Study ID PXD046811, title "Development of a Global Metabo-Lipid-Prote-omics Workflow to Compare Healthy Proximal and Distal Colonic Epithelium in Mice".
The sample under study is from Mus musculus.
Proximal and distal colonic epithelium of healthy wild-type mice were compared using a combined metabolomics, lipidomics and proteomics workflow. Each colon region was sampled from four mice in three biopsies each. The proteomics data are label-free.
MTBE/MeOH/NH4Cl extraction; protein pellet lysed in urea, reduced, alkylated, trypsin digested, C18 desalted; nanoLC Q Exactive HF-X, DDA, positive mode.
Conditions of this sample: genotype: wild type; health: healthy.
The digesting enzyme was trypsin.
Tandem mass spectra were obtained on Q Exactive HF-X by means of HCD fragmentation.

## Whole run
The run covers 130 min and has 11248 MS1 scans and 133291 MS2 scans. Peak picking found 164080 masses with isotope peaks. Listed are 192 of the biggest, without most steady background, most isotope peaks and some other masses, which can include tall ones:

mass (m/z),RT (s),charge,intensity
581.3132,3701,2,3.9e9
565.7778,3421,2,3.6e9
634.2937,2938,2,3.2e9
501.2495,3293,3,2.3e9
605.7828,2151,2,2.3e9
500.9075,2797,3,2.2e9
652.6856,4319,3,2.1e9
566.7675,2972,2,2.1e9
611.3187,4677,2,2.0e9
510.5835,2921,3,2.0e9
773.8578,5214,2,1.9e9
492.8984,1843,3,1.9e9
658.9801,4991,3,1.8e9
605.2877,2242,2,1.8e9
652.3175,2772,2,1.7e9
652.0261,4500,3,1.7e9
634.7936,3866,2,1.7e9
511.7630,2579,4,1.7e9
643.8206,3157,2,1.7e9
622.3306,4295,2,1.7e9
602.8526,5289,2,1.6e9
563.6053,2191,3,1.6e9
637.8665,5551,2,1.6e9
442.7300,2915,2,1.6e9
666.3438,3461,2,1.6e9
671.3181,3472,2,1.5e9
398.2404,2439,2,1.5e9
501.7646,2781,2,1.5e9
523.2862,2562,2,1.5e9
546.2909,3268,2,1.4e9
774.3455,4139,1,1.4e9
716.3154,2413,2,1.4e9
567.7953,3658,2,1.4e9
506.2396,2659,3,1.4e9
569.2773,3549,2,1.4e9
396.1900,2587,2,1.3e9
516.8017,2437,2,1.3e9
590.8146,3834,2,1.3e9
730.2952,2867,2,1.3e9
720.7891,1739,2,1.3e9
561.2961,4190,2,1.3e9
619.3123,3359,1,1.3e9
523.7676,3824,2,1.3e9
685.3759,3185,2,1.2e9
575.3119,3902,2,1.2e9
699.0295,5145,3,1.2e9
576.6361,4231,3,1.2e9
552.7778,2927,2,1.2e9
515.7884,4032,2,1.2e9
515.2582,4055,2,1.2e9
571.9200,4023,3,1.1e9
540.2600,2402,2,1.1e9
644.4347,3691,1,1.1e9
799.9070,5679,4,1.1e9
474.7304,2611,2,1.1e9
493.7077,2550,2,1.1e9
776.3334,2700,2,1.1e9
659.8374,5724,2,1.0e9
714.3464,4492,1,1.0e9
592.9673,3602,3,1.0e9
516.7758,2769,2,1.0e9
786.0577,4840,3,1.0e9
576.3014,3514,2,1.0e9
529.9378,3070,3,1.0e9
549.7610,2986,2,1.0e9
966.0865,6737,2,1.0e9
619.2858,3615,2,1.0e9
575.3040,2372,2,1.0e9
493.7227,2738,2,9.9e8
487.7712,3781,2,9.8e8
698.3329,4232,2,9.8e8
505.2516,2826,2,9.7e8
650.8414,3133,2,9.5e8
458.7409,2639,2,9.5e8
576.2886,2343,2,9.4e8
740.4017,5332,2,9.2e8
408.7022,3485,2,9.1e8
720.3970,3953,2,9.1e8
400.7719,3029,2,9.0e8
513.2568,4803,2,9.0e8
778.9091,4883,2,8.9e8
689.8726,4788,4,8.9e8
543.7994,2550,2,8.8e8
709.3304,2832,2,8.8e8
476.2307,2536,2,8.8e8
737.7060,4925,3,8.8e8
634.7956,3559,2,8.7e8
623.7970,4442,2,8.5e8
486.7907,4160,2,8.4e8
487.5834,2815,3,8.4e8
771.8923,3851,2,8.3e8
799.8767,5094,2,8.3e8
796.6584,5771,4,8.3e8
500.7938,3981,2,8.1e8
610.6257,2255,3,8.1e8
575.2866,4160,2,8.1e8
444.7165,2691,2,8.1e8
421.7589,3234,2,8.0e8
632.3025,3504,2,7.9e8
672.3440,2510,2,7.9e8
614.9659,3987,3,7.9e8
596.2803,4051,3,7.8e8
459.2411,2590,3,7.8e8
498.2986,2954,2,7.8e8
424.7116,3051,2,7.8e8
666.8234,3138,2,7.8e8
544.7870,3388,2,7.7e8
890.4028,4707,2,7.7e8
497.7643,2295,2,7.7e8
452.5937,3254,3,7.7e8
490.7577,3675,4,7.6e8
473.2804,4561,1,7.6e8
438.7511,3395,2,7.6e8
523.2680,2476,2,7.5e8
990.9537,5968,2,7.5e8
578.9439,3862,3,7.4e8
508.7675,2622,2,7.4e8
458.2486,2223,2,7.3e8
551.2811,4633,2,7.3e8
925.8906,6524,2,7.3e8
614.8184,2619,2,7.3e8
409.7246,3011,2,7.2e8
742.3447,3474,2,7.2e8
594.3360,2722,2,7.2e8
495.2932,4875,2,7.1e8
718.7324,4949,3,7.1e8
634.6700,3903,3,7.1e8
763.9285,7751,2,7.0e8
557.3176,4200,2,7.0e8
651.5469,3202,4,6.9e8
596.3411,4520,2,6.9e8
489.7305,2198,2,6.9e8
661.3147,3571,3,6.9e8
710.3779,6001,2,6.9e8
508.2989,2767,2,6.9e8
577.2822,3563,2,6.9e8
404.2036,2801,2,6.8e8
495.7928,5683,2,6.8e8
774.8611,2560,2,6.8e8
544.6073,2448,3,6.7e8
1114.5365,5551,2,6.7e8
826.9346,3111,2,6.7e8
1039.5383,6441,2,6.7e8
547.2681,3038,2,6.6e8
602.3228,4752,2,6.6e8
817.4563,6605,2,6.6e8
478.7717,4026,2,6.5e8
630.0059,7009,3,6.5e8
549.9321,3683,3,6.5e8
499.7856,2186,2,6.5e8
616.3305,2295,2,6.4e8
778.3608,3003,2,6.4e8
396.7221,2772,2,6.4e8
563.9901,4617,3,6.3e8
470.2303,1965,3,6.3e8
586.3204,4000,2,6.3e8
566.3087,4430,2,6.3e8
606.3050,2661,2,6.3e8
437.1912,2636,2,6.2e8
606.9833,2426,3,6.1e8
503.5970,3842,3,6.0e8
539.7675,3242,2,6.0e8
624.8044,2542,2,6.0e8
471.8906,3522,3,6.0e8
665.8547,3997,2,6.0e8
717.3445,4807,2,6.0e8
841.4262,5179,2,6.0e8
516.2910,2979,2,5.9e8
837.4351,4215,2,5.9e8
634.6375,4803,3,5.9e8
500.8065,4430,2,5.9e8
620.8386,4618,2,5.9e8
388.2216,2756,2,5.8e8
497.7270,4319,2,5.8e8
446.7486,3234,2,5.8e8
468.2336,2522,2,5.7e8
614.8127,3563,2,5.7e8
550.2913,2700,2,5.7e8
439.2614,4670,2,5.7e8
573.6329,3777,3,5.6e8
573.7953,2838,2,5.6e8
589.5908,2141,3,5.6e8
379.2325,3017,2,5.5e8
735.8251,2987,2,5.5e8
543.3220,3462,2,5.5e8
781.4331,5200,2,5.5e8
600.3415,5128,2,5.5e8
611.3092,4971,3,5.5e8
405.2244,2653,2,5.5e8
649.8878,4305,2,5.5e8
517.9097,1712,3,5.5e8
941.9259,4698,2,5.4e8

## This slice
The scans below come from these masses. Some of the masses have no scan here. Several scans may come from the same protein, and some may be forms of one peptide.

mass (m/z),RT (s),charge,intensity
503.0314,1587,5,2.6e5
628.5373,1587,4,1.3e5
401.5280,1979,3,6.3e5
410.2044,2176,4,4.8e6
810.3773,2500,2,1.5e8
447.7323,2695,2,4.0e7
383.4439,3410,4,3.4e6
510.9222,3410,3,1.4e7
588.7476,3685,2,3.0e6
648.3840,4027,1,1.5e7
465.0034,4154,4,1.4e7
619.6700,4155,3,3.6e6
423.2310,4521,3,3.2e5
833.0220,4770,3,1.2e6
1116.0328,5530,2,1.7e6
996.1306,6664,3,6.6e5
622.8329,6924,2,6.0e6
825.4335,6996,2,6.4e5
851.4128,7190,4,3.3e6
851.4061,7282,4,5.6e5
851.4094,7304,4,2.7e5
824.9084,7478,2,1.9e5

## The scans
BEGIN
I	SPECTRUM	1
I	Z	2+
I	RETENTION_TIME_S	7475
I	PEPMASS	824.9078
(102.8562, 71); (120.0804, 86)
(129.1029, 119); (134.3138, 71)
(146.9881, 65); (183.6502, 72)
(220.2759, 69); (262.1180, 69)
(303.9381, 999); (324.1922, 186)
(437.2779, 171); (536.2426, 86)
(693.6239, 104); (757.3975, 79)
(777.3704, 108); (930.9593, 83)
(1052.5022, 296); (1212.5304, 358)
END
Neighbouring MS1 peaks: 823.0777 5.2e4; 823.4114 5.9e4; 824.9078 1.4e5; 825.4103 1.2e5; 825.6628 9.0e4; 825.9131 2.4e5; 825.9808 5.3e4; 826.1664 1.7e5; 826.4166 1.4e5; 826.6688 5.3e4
Possible peptides:
  (pyro)-QVLLC(cam)FQQLMEEK | 90%
From: Thymidylate kinase (Dtymk, P97930)
Ion assignments:
536.2426,y4
777.3704,y6
1052.5022,y8
1212.5304,y9
324.1922,b3
437.2779,b4
129.1029,y1-H2O
120.0804,imm(F)

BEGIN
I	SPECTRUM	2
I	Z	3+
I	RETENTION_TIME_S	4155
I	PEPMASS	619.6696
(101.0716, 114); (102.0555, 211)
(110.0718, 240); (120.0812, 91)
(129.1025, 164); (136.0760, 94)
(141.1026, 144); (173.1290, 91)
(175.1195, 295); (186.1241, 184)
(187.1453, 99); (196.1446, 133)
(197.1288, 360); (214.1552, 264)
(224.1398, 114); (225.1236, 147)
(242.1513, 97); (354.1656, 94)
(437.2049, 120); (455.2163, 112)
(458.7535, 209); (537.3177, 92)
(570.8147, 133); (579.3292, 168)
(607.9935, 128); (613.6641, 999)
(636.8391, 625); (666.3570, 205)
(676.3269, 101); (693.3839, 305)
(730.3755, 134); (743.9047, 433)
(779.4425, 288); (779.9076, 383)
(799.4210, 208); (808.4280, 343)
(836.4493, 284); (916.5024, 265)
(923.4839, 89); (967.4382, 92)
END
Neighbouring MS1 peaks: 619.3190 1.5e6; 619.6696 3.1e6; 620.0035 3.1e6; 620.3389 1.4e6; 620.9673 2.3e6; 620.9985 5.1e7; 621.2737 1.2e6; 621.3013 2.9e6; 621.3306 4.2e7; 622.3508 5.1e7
Possible peptides:
  QLETIDQLHLEYAKR | 99%
From: Alpha-actinin-4 (Actn4, P57780)
Ion assignments:
175.1195,y1
537.3177,y4
666.3570,y5
779.4425,y6
916.5024,y7
458.7535,y7^2+
579.3292,y9^2+
636.8391,y10^2+
693.3839,y11^2+
743.9047,y12^2+
808.4280,y13^2+
242.1513,b2
570.8147,y9-NH3^2+
799.4210,y13-H2O^2+
224.1398,b2-H2O
225.1236,b2-NH3
354.1656,b3-NH3
455.2163,b4-NH3
923.4839,b8-H2O
101.0716,a1
214.1552,a2
613.6641,precursor-H2O^3+
102.0555,imm(E)
110.0718,imm(H)
136.0760,imm(Y)

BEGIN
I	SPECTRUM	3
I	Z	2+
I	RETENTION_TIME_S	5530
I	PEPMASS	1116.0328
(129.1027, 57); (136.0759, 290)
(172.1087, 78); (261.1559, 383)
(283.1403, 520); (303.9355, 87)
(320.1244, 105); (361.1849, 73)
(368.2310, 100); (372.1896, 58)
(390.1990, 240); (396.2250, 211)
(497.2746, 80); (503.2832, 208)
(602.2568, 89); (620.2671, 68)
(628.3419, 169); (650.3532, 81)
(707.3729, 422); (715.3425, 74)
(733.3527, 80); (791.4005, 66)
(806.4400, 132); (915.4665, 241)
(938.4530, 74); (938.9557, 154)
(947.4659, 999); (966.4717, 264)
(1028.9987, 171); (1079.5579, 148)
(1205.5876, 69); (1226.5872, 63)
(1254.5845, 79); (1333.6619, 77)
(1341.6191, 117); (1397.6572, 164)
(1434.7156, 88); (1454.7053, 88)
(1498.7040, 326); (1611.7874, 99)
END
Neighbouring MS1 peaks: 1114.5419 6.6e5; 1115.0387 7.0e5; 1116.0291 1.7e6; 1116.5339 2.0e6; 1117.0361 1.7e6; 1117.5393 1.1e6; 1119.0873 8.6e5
Possible peptides:
  SSYPGQITGNM(ox)IC(cam)VGFLEGGK | 99%
From: Trypsin (P00761, Sus scrofa), a common contaminant
Ion assignments:
261.1559,y3
390.1990,y4
503.2832,y5
650.3532,y6
707.3729,y7
806.4400,y8
966.4717,y9
1079.5579,y10
1226.5872,y11
1397.6572,y13
1498.7040,y14
1611.7874,y15
947.4659,y18^2+
1028.9987,y19^2+
620.2671,b6
733.3527,b7
129.1027,y1-H2O
372.1896,y4-H2O
1333.6619,y13-CH4SO
1434.7156,y14-CH4SO
915.4665,y18-CH4SO^2+
938.4530,y18-H2O^2+
938.9557,y18-NH3^2+
320.1244,b3-H2O
602.2568,b6-H2O
715.3425,b7-H2O
283.1403,PGQ internal
396.2250,PGQI internal
497.2746,PGQIT internal
136.0759,imm(Y)
Looks chimeric with: DLYANNVLSGGTTMYPGIADR (2+, m/z 1114.54): y3 361.1849, y6 628.3419, y7 791.4005, b12 1205.5876

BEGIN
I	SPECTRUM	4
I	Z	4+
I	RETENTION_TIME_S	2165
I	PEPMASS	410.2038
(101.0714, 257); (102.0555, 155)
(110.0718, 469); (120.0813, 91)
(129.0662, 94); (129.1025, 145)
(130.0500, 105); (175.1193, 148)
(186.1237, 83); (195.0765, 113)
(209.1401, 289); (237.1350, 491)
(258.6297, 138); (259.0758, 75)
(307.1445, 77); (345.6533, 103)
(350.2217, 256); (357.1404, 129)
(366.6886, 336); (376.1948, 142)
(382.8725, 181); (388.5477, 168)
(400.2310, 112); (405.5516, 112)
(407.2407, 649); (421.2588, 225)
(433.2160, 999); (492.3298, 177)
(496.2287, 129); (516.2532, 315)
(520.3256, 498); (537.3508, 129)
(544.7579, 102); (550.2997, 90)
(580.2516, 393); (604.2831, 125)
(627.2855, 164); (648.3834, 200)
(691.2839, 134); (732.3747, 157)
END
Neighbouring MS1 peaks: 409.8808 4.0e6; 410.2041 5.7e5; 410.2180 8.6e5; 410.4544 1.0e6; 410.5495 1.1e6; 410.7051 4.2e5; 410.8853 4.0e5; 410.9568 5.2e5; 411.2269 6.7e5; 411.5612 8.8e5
Possible peptides:
  VHLAEPSGDPAKEC(cam)K | 99%
From: 14 kDa phosphohistidine phosphatase (Phpt1, Q9DAK9)
Ion assignments:
307.1445,y2
732.3747,y6
366.6886,y6^2+
496.2287,y9^2+
544.7579,y10^2+
237.1350,b2
350.2217,b3
421.2588,b4
550.2997,b5
129.1025,y1-H2O
209.1401,a2
357.1404,PSGD internal
102.0555,imm(E)
110.0718,imm(H)
Looks chimeric with: HVIGLQM(ox)GSNR (3+, m/z 409.88): y1 175.1193, y3 376.1948, b4 407.2407, y4 433.2160, b5 520.3256, y5 580.2516, b6 648.3834

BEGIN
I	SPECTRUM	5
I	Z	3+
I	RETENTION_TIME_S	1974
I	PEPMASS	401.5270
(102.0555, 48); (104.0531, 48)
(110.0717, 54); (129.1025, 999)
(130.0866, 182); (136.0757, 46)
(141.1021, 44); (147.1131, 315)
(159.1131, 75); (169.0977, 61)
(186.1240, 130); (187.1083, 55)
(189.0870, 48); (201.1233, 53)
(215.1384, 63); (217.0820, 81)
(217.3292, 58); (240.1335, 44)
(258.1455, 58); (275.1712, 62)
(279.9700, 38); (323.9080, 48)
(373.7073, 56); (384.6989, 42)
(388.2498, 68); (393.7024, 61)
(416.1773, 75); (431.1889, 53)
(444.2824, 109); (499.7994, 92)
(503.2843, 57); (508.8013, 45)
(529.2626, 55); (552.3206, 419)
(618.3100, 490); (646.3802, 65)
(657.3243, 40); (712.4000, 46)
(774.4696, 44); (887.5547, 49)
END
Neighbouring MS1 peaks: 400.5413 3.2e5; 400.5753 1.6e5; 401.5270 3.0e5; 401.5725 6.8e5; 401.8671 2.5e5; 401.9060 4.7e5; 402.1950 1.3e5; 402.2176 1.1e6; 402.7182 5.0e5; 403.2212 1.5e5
Possible peptides:
  VEITHC(cam)GQMK | 60%
From: Protein argonaute-2 (Ago2, Q8CJG0), if the peptide is right
Ion assignments:
147.1131,y1
431.1889,y7^2+
129.1025,y1-H2O
130.0866,y1-NH3
201.1233,a2
102.0555,imm(E)
104.0531,imm(M)
110.0717,imm(H)

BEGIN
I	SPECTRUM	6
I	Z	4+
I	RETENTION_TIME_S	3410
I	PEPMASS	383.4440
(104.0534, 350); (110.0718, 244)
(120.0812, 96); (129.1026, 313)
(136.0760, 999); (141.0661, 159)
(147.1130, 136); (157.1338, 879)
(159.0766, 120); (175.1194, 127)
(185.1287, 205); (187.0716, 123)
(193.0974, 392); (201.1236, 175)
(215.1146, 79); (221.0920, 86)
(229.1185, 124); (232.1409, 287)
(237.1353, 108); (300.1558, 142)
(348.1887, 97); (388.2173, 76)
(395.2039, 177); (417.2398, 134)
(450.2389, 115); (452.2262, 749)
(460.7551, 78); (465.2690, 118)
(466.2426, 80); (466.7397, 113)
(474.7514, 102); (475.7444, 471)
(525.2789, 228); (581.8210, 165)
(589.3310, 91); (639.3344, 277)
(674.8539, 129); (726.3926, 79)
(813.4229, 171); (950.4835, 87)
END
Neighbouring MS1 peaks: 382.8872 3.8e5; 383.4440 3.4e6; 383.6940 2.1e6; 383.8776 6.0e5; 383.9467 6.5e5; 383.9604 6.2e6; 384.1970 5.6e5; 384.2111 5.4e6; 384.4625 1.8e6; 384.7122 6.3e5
Possible peptides:
  KIHVYGYSMGYGR | 90%
From: 14 kDa phosphohistidine phosphatase (Phpt1, Q9DAK9)
Ion assignments:
175.1194,y1
232.1409,y2
395.2039,y3
452.2262,y4
474.7514,b8^2+
215.1146,y2-NH3
466.2426,b8-NH3^2+
104.0534,imm(M)
110.0718,imm(H)
136.0760,imm(Y)
Looks chimeric with: ALADLVHSHIQSNK (4+, m/z 383.96): y1 147.1130, b2 185.1287, y3 348.1887, y5 589.3310, y6 726.3926, y7 813.4229, y8 950.4835

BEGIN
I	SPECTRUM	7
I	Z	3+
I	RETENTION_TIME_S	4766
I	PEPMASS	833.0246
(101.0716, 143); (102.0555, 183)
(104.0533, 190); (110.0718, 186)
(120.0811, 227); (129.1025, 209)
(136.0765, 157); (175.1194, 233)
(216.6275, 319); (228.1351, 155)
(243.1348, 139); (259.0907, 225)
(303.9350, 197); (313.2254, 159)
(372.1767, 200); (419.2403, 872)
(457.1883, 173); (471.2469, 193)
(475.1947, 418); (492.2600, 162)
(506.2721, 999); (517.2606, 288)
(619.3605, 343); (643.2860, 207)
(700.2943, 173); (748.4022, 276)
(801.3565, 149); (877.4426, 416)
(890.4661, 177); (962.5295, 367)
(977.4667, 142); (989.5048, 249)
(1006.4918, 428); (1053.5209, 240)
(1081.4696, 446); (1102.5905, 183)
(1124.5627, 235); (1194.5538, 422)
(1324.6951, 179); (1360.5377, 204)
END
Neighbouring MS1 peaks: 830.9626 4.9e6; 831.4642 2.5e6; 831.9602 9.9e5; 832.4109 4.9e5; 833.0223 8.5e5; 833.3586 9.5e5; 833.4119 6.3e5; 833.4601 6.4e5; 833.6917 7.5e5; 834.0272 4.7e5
Possible peptides:
  HSSYPAGTEEDEGMEEELSPFR | 99%
From: Bcl2-associated agonist of cell death (Bad, Q61337)
Ion assignments:
175.1194,y1
419.2403,y3
506.2721,y4
619.3605,y5
748.4022,y6
877.4426,y7
1006.4918,y8
1194.5538,y10
475.1947,b4
643.2860,b6
801.3565,b8
1360.5377,b13
457.1883,b4-H2O
243.1348,EL internal
372.1767,EEL internal
102.0555,imm(E)
104.0533,imm(M)
110.0718,imm(H)
120.0811,imm(F)
136.0765,imm(Y)

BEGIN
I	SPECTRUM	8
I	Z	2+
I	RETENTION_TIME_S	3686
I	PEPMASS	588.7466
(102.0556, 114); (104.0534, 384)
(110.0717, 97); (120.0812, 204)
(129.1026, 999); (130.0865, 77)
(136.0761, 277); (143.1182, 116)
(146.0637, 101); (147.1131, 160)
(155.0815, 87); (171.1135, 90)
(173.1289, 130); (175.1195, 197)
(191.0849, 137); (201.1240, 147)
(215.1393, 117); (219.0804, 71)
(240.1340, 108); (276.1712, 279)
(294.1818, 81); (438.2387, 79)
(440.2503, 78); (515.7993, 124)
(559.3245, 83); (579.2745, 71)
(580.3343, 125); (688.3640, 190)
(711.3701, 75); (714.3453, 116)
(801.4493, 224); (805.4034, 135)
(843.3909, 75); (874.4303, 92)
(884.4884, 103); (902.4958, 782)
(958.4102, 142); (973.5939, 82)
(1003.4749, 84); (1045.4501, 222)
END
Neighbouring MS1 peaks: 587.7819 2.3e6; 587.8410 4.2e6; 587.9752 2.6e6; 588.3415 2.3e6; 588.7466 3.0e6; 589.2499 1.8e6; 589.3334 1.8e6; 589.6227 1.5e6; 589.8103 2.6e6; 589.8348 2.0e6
Possible peptides:
  MSDEFEGSFK | 99%
From: Bcl2-associated agonist of cell death (Bad, Q61337)
Ion assignments:
147.1131,y1
294.1818,y2
438.2387,y4
714.3453,y6
843.3909,y7
958.4102,y8
1045.4501,y9
219.0804,b2
129.1026,y1-H2O
130.0865,y1-NH3
191.0849,a2
102.0556,imm(E)
104.0534,imm(M)
120.0812,imm(F)
Looks chimeric with: FKTIEEVVGR (2+, m/z 589.33): y1 175.1195, b2 276.1712, y5 559.3245, y6 688.3640, y7 801.4493, y8 902.4958

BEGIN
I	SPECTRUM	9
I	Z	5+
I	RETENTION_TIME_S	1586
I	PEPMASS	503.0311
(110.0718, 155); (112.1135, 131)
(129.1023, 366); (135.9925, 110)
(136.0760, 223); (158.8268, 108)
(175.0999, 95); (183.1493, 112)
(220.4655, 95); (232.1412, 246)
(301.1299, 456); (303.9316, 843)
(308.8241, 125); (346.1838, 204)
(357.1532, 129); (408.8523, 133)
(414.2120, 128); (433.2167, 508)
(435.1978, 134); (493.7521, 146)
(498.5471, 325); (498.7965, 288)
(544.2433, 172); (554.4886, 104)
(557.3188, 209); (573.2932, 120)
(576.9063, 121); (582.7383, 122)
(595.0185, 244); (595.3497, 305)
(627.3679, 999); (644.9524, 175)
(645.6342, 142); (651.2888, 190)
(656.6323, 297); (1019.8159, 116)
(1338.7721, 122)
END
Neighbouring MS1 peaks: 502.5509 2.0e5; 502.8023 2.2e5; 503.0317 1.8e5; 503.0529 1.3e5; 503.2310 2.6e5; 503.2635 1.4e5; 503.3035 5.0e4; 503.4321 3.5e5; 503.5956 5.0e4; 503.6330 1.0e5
Possible peptides:
  YHLVDKEHDSAEGSHTSGQSNGR | 90%
From: Protein argonaute-2 (Ago2, Q8CJG0)
Ion assignments:
232.1412,y2
346.1838,y3
433.2167,y4
544.2433,y11^2+
301.1299,b2
414.2120,b3
110.0718,imm(H)
136.0760,imm(Y)

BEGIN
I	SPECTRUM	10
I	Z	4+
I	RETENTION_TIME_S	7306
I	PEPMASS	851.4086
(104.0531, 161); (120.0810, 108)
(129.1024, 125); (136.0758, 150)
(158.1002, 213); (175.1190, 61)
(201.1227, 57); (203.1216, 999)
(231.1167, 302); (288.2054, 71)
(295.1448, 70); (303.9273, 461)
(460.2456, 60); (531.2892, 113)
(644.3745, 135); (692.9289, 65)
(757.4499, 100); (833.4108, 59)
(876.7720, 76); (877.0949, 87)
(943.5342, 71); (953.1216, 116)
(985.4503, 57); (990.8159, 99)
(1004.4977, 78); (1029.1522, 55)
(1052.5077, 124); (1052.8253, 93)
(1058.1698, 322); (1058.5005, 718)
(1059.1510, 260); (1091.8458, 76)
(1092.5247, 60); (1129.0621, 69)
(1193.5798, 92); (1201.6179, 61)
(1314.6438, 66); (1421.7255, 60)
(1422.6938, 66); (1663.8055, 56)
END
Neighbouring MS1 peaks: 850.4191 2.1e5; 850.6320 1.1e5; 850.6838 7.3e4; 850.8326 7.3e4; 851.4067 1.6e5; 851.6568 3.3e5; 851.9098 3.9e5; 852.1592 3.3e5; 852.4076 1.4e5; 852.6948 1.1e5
Possible peptides:
  MVSDINN(deam)GWQHLEQAEKGYEEWLLNEIR | 75%
  MVSDIN(deam)NGWQHLEQAEKGYEEWLLNEIR | 15%
  MVSDINNGWQHLEQAEKGYEEWLLNEIR at M+1 | 5%
From: Alpha-actinin-4 (Actn4, P57780)
Ion assignments for the leading candidate:
175.1190,y1
288.2054,y2
531.2892,y4
644.3745,y5
757.4499,y6
943.5342,y7
1201.6179,y9
1421.7255,y11
1129.0621,y18^2+
1314.6438,y21^2+
876.7720,y21^3+
953.1216,y23^3+
990.8159,y24^3+
1029.1522,y25^3+
1058.1698,y26^3+
231.1167,b2
203.1216,a2
104.0531,imm(M)
136.0758,imm(Y)
1058.5005,y26^3+ iso1

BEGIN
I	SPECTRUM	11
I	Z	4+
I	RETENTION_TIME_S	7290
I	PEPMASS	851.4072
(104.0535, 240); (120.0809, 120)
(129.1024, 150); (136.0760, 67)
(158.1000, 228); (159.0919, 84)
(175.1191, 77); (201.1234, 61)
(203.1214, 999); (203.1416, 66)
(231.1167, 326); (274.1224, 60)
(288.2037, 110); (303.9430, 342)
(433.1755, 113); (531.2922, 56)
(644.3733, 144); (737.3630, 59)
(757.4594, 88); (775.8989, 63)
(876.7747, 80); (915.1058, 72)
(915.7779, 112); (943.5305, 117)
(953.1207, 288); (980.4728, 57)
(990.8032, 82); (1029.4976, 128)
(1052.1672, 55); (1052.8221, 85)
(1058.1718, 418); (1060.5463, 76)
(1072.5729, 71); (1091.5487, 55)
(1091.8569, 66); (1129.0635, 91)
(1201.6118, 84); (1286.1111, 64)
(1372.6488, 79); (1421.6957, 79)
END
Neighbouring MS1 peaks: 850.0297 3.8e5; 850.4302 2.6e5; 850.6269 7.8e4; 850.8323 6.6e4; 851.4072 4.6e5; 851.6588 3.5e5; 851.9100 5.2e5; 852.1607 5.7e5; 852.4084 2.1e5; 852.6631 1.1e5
Possible peptides:
  MVSDINN(deam)GWQHLEQAEKGYEEWLLNEIR | 75%
  MVSDIN(deam)NGWQHLEQAEKGYEEWLLNEIR | 15%
Localization is not certain.
From: Alpha-actinin-4 (Actn4, P57780)
Ion assignments for the leading candidate:
175.1191,y1
288.2037,y2
531.2922,y4
644.3733,y5
757.4594,y6
943.5305,y7
1072.5729,y8
1201.6118,y9
1421.6957,y11
1060.5463,y17^2+
1129.0635,y18^2+
1286.1111,y20^2+
876.7747,y21^3+
915.1058,y22^3+
953.1207,y23^3+
990.8032,y24^3+
1058.1718,y26^3+
231.1167,b2
433.1755,b4
203.1214,a2
104.0535,imm(M)
136.0760,imm(Y)
159.0919,imm(W)

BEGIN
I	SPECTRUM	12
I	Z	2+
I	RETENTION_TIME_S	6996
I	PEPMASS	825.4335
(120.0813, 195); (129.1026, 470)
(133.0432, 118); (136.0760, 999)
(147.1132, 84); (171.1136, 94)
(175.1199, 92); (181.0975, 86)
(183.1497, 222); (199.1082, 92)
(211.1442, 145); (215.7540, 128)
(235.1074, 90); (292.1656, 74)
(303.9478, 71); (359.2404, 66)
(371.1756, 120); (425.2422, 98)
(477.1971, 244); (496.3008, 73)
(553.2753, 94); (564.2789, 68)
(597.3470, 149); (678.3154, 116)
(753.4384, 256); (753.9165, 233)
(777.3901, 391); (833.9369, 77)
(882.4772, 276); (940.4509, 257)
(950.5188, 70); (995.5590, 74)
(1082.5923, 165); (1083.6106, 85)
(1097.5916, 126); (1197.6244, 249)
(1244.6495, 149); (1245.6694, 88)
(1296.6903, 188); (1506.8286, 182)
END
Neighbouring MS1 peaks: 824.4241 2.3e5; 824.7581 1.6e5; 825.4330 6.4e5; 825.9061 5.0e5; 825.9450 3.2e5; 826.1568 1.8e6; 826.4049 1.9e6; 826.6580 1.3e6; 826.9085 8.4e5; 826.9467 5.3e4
Possible peptides:
  GGYKFFADLLDYIK | 90%
From: Hypoxanthine-guanine phosphoribosyltransferase (Hprt1, P00493)
Ion assignments:
147.1132,y1
950.5188,y8
1097.5916,y9
1244.6495,y10
553.2753,b5
129.1026,y1-H2O
120.0813,imm(F)
136.0760,imm(Y)
Looks chimeric with: TGNKYNVYPTYDFAC(cam)PIVDSIEGVTHALR (4+, m/z 825.90): y1 175.1199, y3 359.2404, y4 496.3008, b5 564.2789, y5 597.3470, b6 678.3154, y7 753.4384, b7 777.3901, y8 882.4772, b8 940.4509, y9 995.5590, y10 1082.5923, y11 1197.6244, y12 1296.6903, y14 1506.8286

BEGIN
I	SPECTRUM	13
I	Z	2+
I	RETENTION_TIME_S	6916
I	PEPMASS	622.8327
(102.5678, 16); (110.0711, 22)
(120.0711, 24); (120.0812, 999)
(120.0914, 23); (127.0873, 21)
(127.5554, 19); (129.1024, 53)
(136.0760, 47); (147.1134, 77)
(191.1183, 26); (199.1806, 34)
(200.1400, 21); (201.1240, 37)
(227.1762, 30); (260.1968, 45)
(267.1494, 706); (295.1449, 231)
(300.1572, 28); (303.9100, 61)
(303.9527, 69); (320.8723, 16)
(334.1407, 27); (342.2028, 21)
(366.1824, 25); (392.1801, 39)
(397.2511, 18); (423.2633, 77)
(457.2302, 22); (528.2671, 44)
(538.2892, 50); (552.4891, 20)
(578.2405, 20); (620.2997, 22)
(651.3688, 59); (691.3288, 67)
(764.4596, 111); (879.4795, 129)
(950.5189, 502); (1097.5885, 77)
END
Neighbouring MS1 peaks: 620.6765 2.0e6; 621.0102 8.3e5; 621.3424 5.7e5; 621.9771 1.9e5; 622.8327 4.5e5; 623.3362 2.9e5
Compared with scan 12, the neutral mass is about 405.20 Da lighter. Shared peaks include that scan's y1, y8 and y9.
Possible peptides:
  FFADLLDYIK | 99%
From: Hypoxanthine-guanine phosphoribosyltransferase (Hprt1, P00493)
Ion assignments:
147.1134,y1
260.1968,y2
423.2633,y3
538.2892,y4
651.3688,y5
764.4596,y6
879.4795,y7
950.5189,y8
1097.5885,y9
295.1449,b2
366.1824,b3
129.1024,y1-H2O
267.1494,a2
199.1806,LL-CO internal
227.1762,LL internal
300.1572,ADL internal
334.1407,FAD internal
342.2028,DLL internal
392.1801,LDY internal
457.2302,DLLD internal
120.0812,imm(F)
136.0760,imm(Y)

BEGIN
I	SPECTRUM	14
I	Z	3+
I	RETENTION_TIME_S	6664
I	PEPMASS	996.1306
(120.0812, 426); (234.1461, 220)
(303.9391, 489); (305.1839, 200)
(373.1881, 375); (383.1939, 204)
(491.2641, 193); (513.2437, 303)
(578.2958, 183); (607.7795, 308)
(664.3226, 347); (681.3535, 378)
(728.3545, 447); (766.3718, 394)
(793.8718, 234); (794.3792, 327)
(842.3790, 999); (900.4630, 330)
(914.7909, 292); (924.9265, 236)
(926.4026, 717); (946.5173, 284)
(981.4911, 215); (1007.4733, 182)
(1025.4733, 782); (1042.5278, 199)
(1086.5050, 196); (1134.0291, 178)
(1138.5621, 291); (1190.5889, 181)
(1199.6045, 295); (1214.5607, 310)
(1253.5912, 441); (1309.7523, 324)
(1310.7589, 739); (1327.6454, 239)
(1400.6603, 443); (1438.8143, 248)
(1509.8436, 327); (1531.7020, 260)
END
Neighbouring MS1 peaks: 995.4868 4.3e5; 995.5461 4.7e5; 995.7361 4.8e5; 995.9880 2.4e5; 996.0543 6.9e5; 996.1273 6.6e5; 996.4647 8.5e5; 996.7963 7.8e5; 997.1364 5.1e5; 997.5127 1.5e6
Possible peptides:
  SRGPN(deam)GNSAPFQLQMFDIVC(cam)STSWASK | 90%
From: Collagen alpha-1(XIV) chain (Col14a1, Q80X19)
Ion assignments:
234.1461,y2
305.1839,y3
491.2641,y4
578.2958,y5
766.3718,y7
926.4026,y8
1025.4733,y9
1138.5621,y10
1253.5912,y11
1400.6603,y12
1531.7020,y13
513.2437,b5
842.3790,b9
1086.5050,b11
1214.5607,b12
607.7795,b12^2+
1327.6454,b13
664.3226,b13^2+
728.3545,b14^2+
793.8718,b15^2+
924.9265,b17^2+
1007.4733,y9-H2O
373.1881,PFQ internal
120.0812,imm(F)
794.3792,b15^2+ iso1

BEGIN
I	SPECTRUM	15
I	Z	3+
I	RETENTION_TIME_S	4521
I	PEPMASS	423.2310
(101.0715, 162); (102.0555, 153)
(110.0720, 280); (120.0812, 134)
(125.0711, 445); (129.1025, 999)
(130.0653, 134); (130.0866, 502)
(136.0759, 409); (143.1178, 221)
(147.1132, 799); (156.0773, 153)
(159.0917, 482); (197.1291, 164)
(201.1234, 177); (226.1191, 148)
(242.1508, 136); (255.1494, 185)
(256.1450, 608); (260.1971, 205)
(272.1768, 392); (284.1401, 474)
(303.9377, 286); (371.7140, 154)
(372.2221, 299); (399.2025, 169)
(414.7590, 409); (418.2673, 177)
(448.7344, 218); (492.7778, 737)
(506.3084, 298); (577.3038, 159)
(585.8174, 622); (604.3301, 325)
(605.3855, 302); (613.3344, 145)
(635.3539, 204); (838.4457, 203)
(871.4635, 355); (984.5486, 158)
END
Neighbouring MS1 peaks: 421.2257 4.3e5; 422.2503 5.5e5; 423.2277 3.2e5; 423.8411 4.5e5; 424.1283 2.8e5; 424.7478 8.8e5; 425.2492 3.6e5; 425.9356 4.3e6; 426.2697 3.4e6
Possible peptides:
  PWLEDRVPQK | 99%
From: Alpha-actinin-4 (Actn4, P57780)
Ion assignments:
147.1132,y1
372.2221,y3
371.7140,y6^2+
871.4635,y7
984.5486,y8
492.7778,y8^2+
585.8174,y9^2+
284.1401,b2
399.2025,b6^2+
448.7344,b7^2+
129.1025,y1-H2O
130.0866,y1-NH3
577.3038,y9-NH3^2+
256.1450,a2
197.1291,VP internal
226.1191,PQ internal
101.0715,imm(Q)
102.0555,imm(E)
159.0917,imm(W)

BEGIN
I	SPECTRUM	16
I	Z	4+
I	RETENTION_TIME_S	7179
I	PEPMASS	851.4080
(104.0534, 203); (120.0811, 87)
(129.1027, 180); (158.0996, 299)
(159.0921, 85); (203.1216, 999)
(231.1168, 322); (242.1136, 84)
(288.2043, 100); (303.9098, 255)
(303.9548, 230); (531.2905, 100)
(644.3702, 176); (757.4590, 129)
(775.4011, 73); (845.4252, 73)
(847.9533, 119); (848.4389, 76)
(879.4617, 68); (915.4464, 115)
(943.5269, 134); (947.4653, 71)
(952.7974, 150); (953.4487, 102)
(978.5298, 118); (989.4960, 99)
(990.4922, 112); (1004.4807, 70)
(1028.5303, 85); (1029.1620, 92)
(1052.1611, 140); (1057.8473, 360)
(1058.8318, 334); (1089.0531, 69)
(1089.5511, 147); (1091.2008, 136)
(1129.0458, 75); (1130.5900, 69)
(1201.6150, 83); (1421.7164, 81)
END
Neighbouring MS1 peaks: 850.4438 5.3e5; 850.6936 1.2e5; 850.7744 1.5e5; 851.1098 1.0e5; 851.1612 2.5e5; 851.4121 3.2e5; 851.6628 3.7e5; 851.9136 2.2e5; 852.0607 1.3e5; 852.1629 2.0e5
Possible peptides:
  MVSDINN(deam)GWQHLEQAEKGYEEWLLNEIR | 65%
  MVSDIN(deam)NGWQHLEQAEKGYEEWLLNEIR | 15%
  MVSDINNGWQHLEQ(deam)AEKGYEEWLLNEIR | 5%
Localization is not certain.
From: Alpha-actinin-4 (Actn4, P57780)
Ion assignments for the leading candidate:
288.2043,y2
531.2905,y4
644.3702,y5
757.4590,y6
943.5269,y7
1201.6150,y9
1421.7164,y11
775.4011,y12^2+
1129.0458,y18^2+
1029.1620,y25^3+
1091.2008,y27^3+
231.1168,b2
203.1216,a2
104.0534,imm(M)
159.0921,imm(W)

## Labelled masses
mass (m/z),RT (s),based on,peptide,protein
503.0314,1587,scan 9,YHLVDKEHDSAEGSHTSGQSNGR,Ago2
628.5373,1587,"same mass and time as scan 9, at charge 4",YHLVDKEHDSAEGSHTSGQSNGR,Ago2
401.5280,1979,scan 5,VEITHC(cam)GQMK (uncertain),"Ago2, if the peptide is right"
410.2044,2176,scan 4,VHLAEPSGDPAKEC(cam)K,Phpt1
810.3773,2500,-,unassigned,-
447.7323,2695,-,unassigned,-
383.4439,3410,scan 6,KIHVYGYSMGYGR,Phpt1
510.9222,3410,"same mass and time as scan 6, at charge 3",KIHVYGYSMGYGR,Phpt1
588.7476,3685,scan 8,MSDEFEGSFK,Bad
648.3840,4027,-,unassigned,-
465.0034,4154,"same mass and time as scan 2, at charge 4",QLETIDQLHLEYAKR,Actn4
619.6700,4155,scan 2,QLETIDQLHLEYAKR,Actn4
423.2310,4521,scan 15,PWLEDRVPQK,Actn4
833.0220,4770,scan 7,HSSYPAGTEEDEGMEEELSPFR,Bad
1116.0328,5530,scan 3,SSYPGQITGNM(ox)IC(cam)VGFLEGGK,"Trypsin (P00761) of Sus scrofa, a contaminant"
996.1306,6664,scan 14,SRGPN(deam)GNSAPFQLQMFDIVC(cam)STSWASK,Col14a1
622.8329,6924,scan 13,FFADLLDYIK,Hprt1
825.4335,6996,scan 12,GGYKFFADLLDYIK,Hprt1
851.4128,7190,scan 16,MVSDINN(deam)GWQHLEQAEKGYEEWLLNEIR (site uncertain),Actn4
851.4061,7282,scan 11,MVSDINN(deam)GWQHLEQAEKGYEEWLLNEIR (site uncertain),Actn4
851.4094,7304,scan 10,MVSDINN(deam)GWQHLEQAEKGYEEWLLNEIR (modification uncertain),Actn4
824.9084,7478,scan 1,(pyro)-QVLLC(cam)FQQLMEEK,Dtymk

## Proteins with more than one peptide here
- Scans 2, 10, 11, 15 and 16: 3 peptides of Alpha-actinin-4 (Actn4, P57780). These scans cover residues 315-324, 380-407 and 523-537 of its 912 residues.
- Scans 4 and 6: 2 peptides of 14 kDa phosphohistidine phosphatase (Phpt1, Q9DAK9). These scans cover residues 26-40 and 86-98 of its 124 residues.
- Scans 7 and 8: 2 peptides of Bcl2-associated agonist of cell death (Bad, Q61337). These scans cover residues 110-131 and 154-163 of its 204 residues.
- Scans 12 and 13: 2 peptides of Hypoxanthine-guanine phosphoribosyltransferase (Hprt1, P00493). These scans cover residues 70-83 of its 218 residues.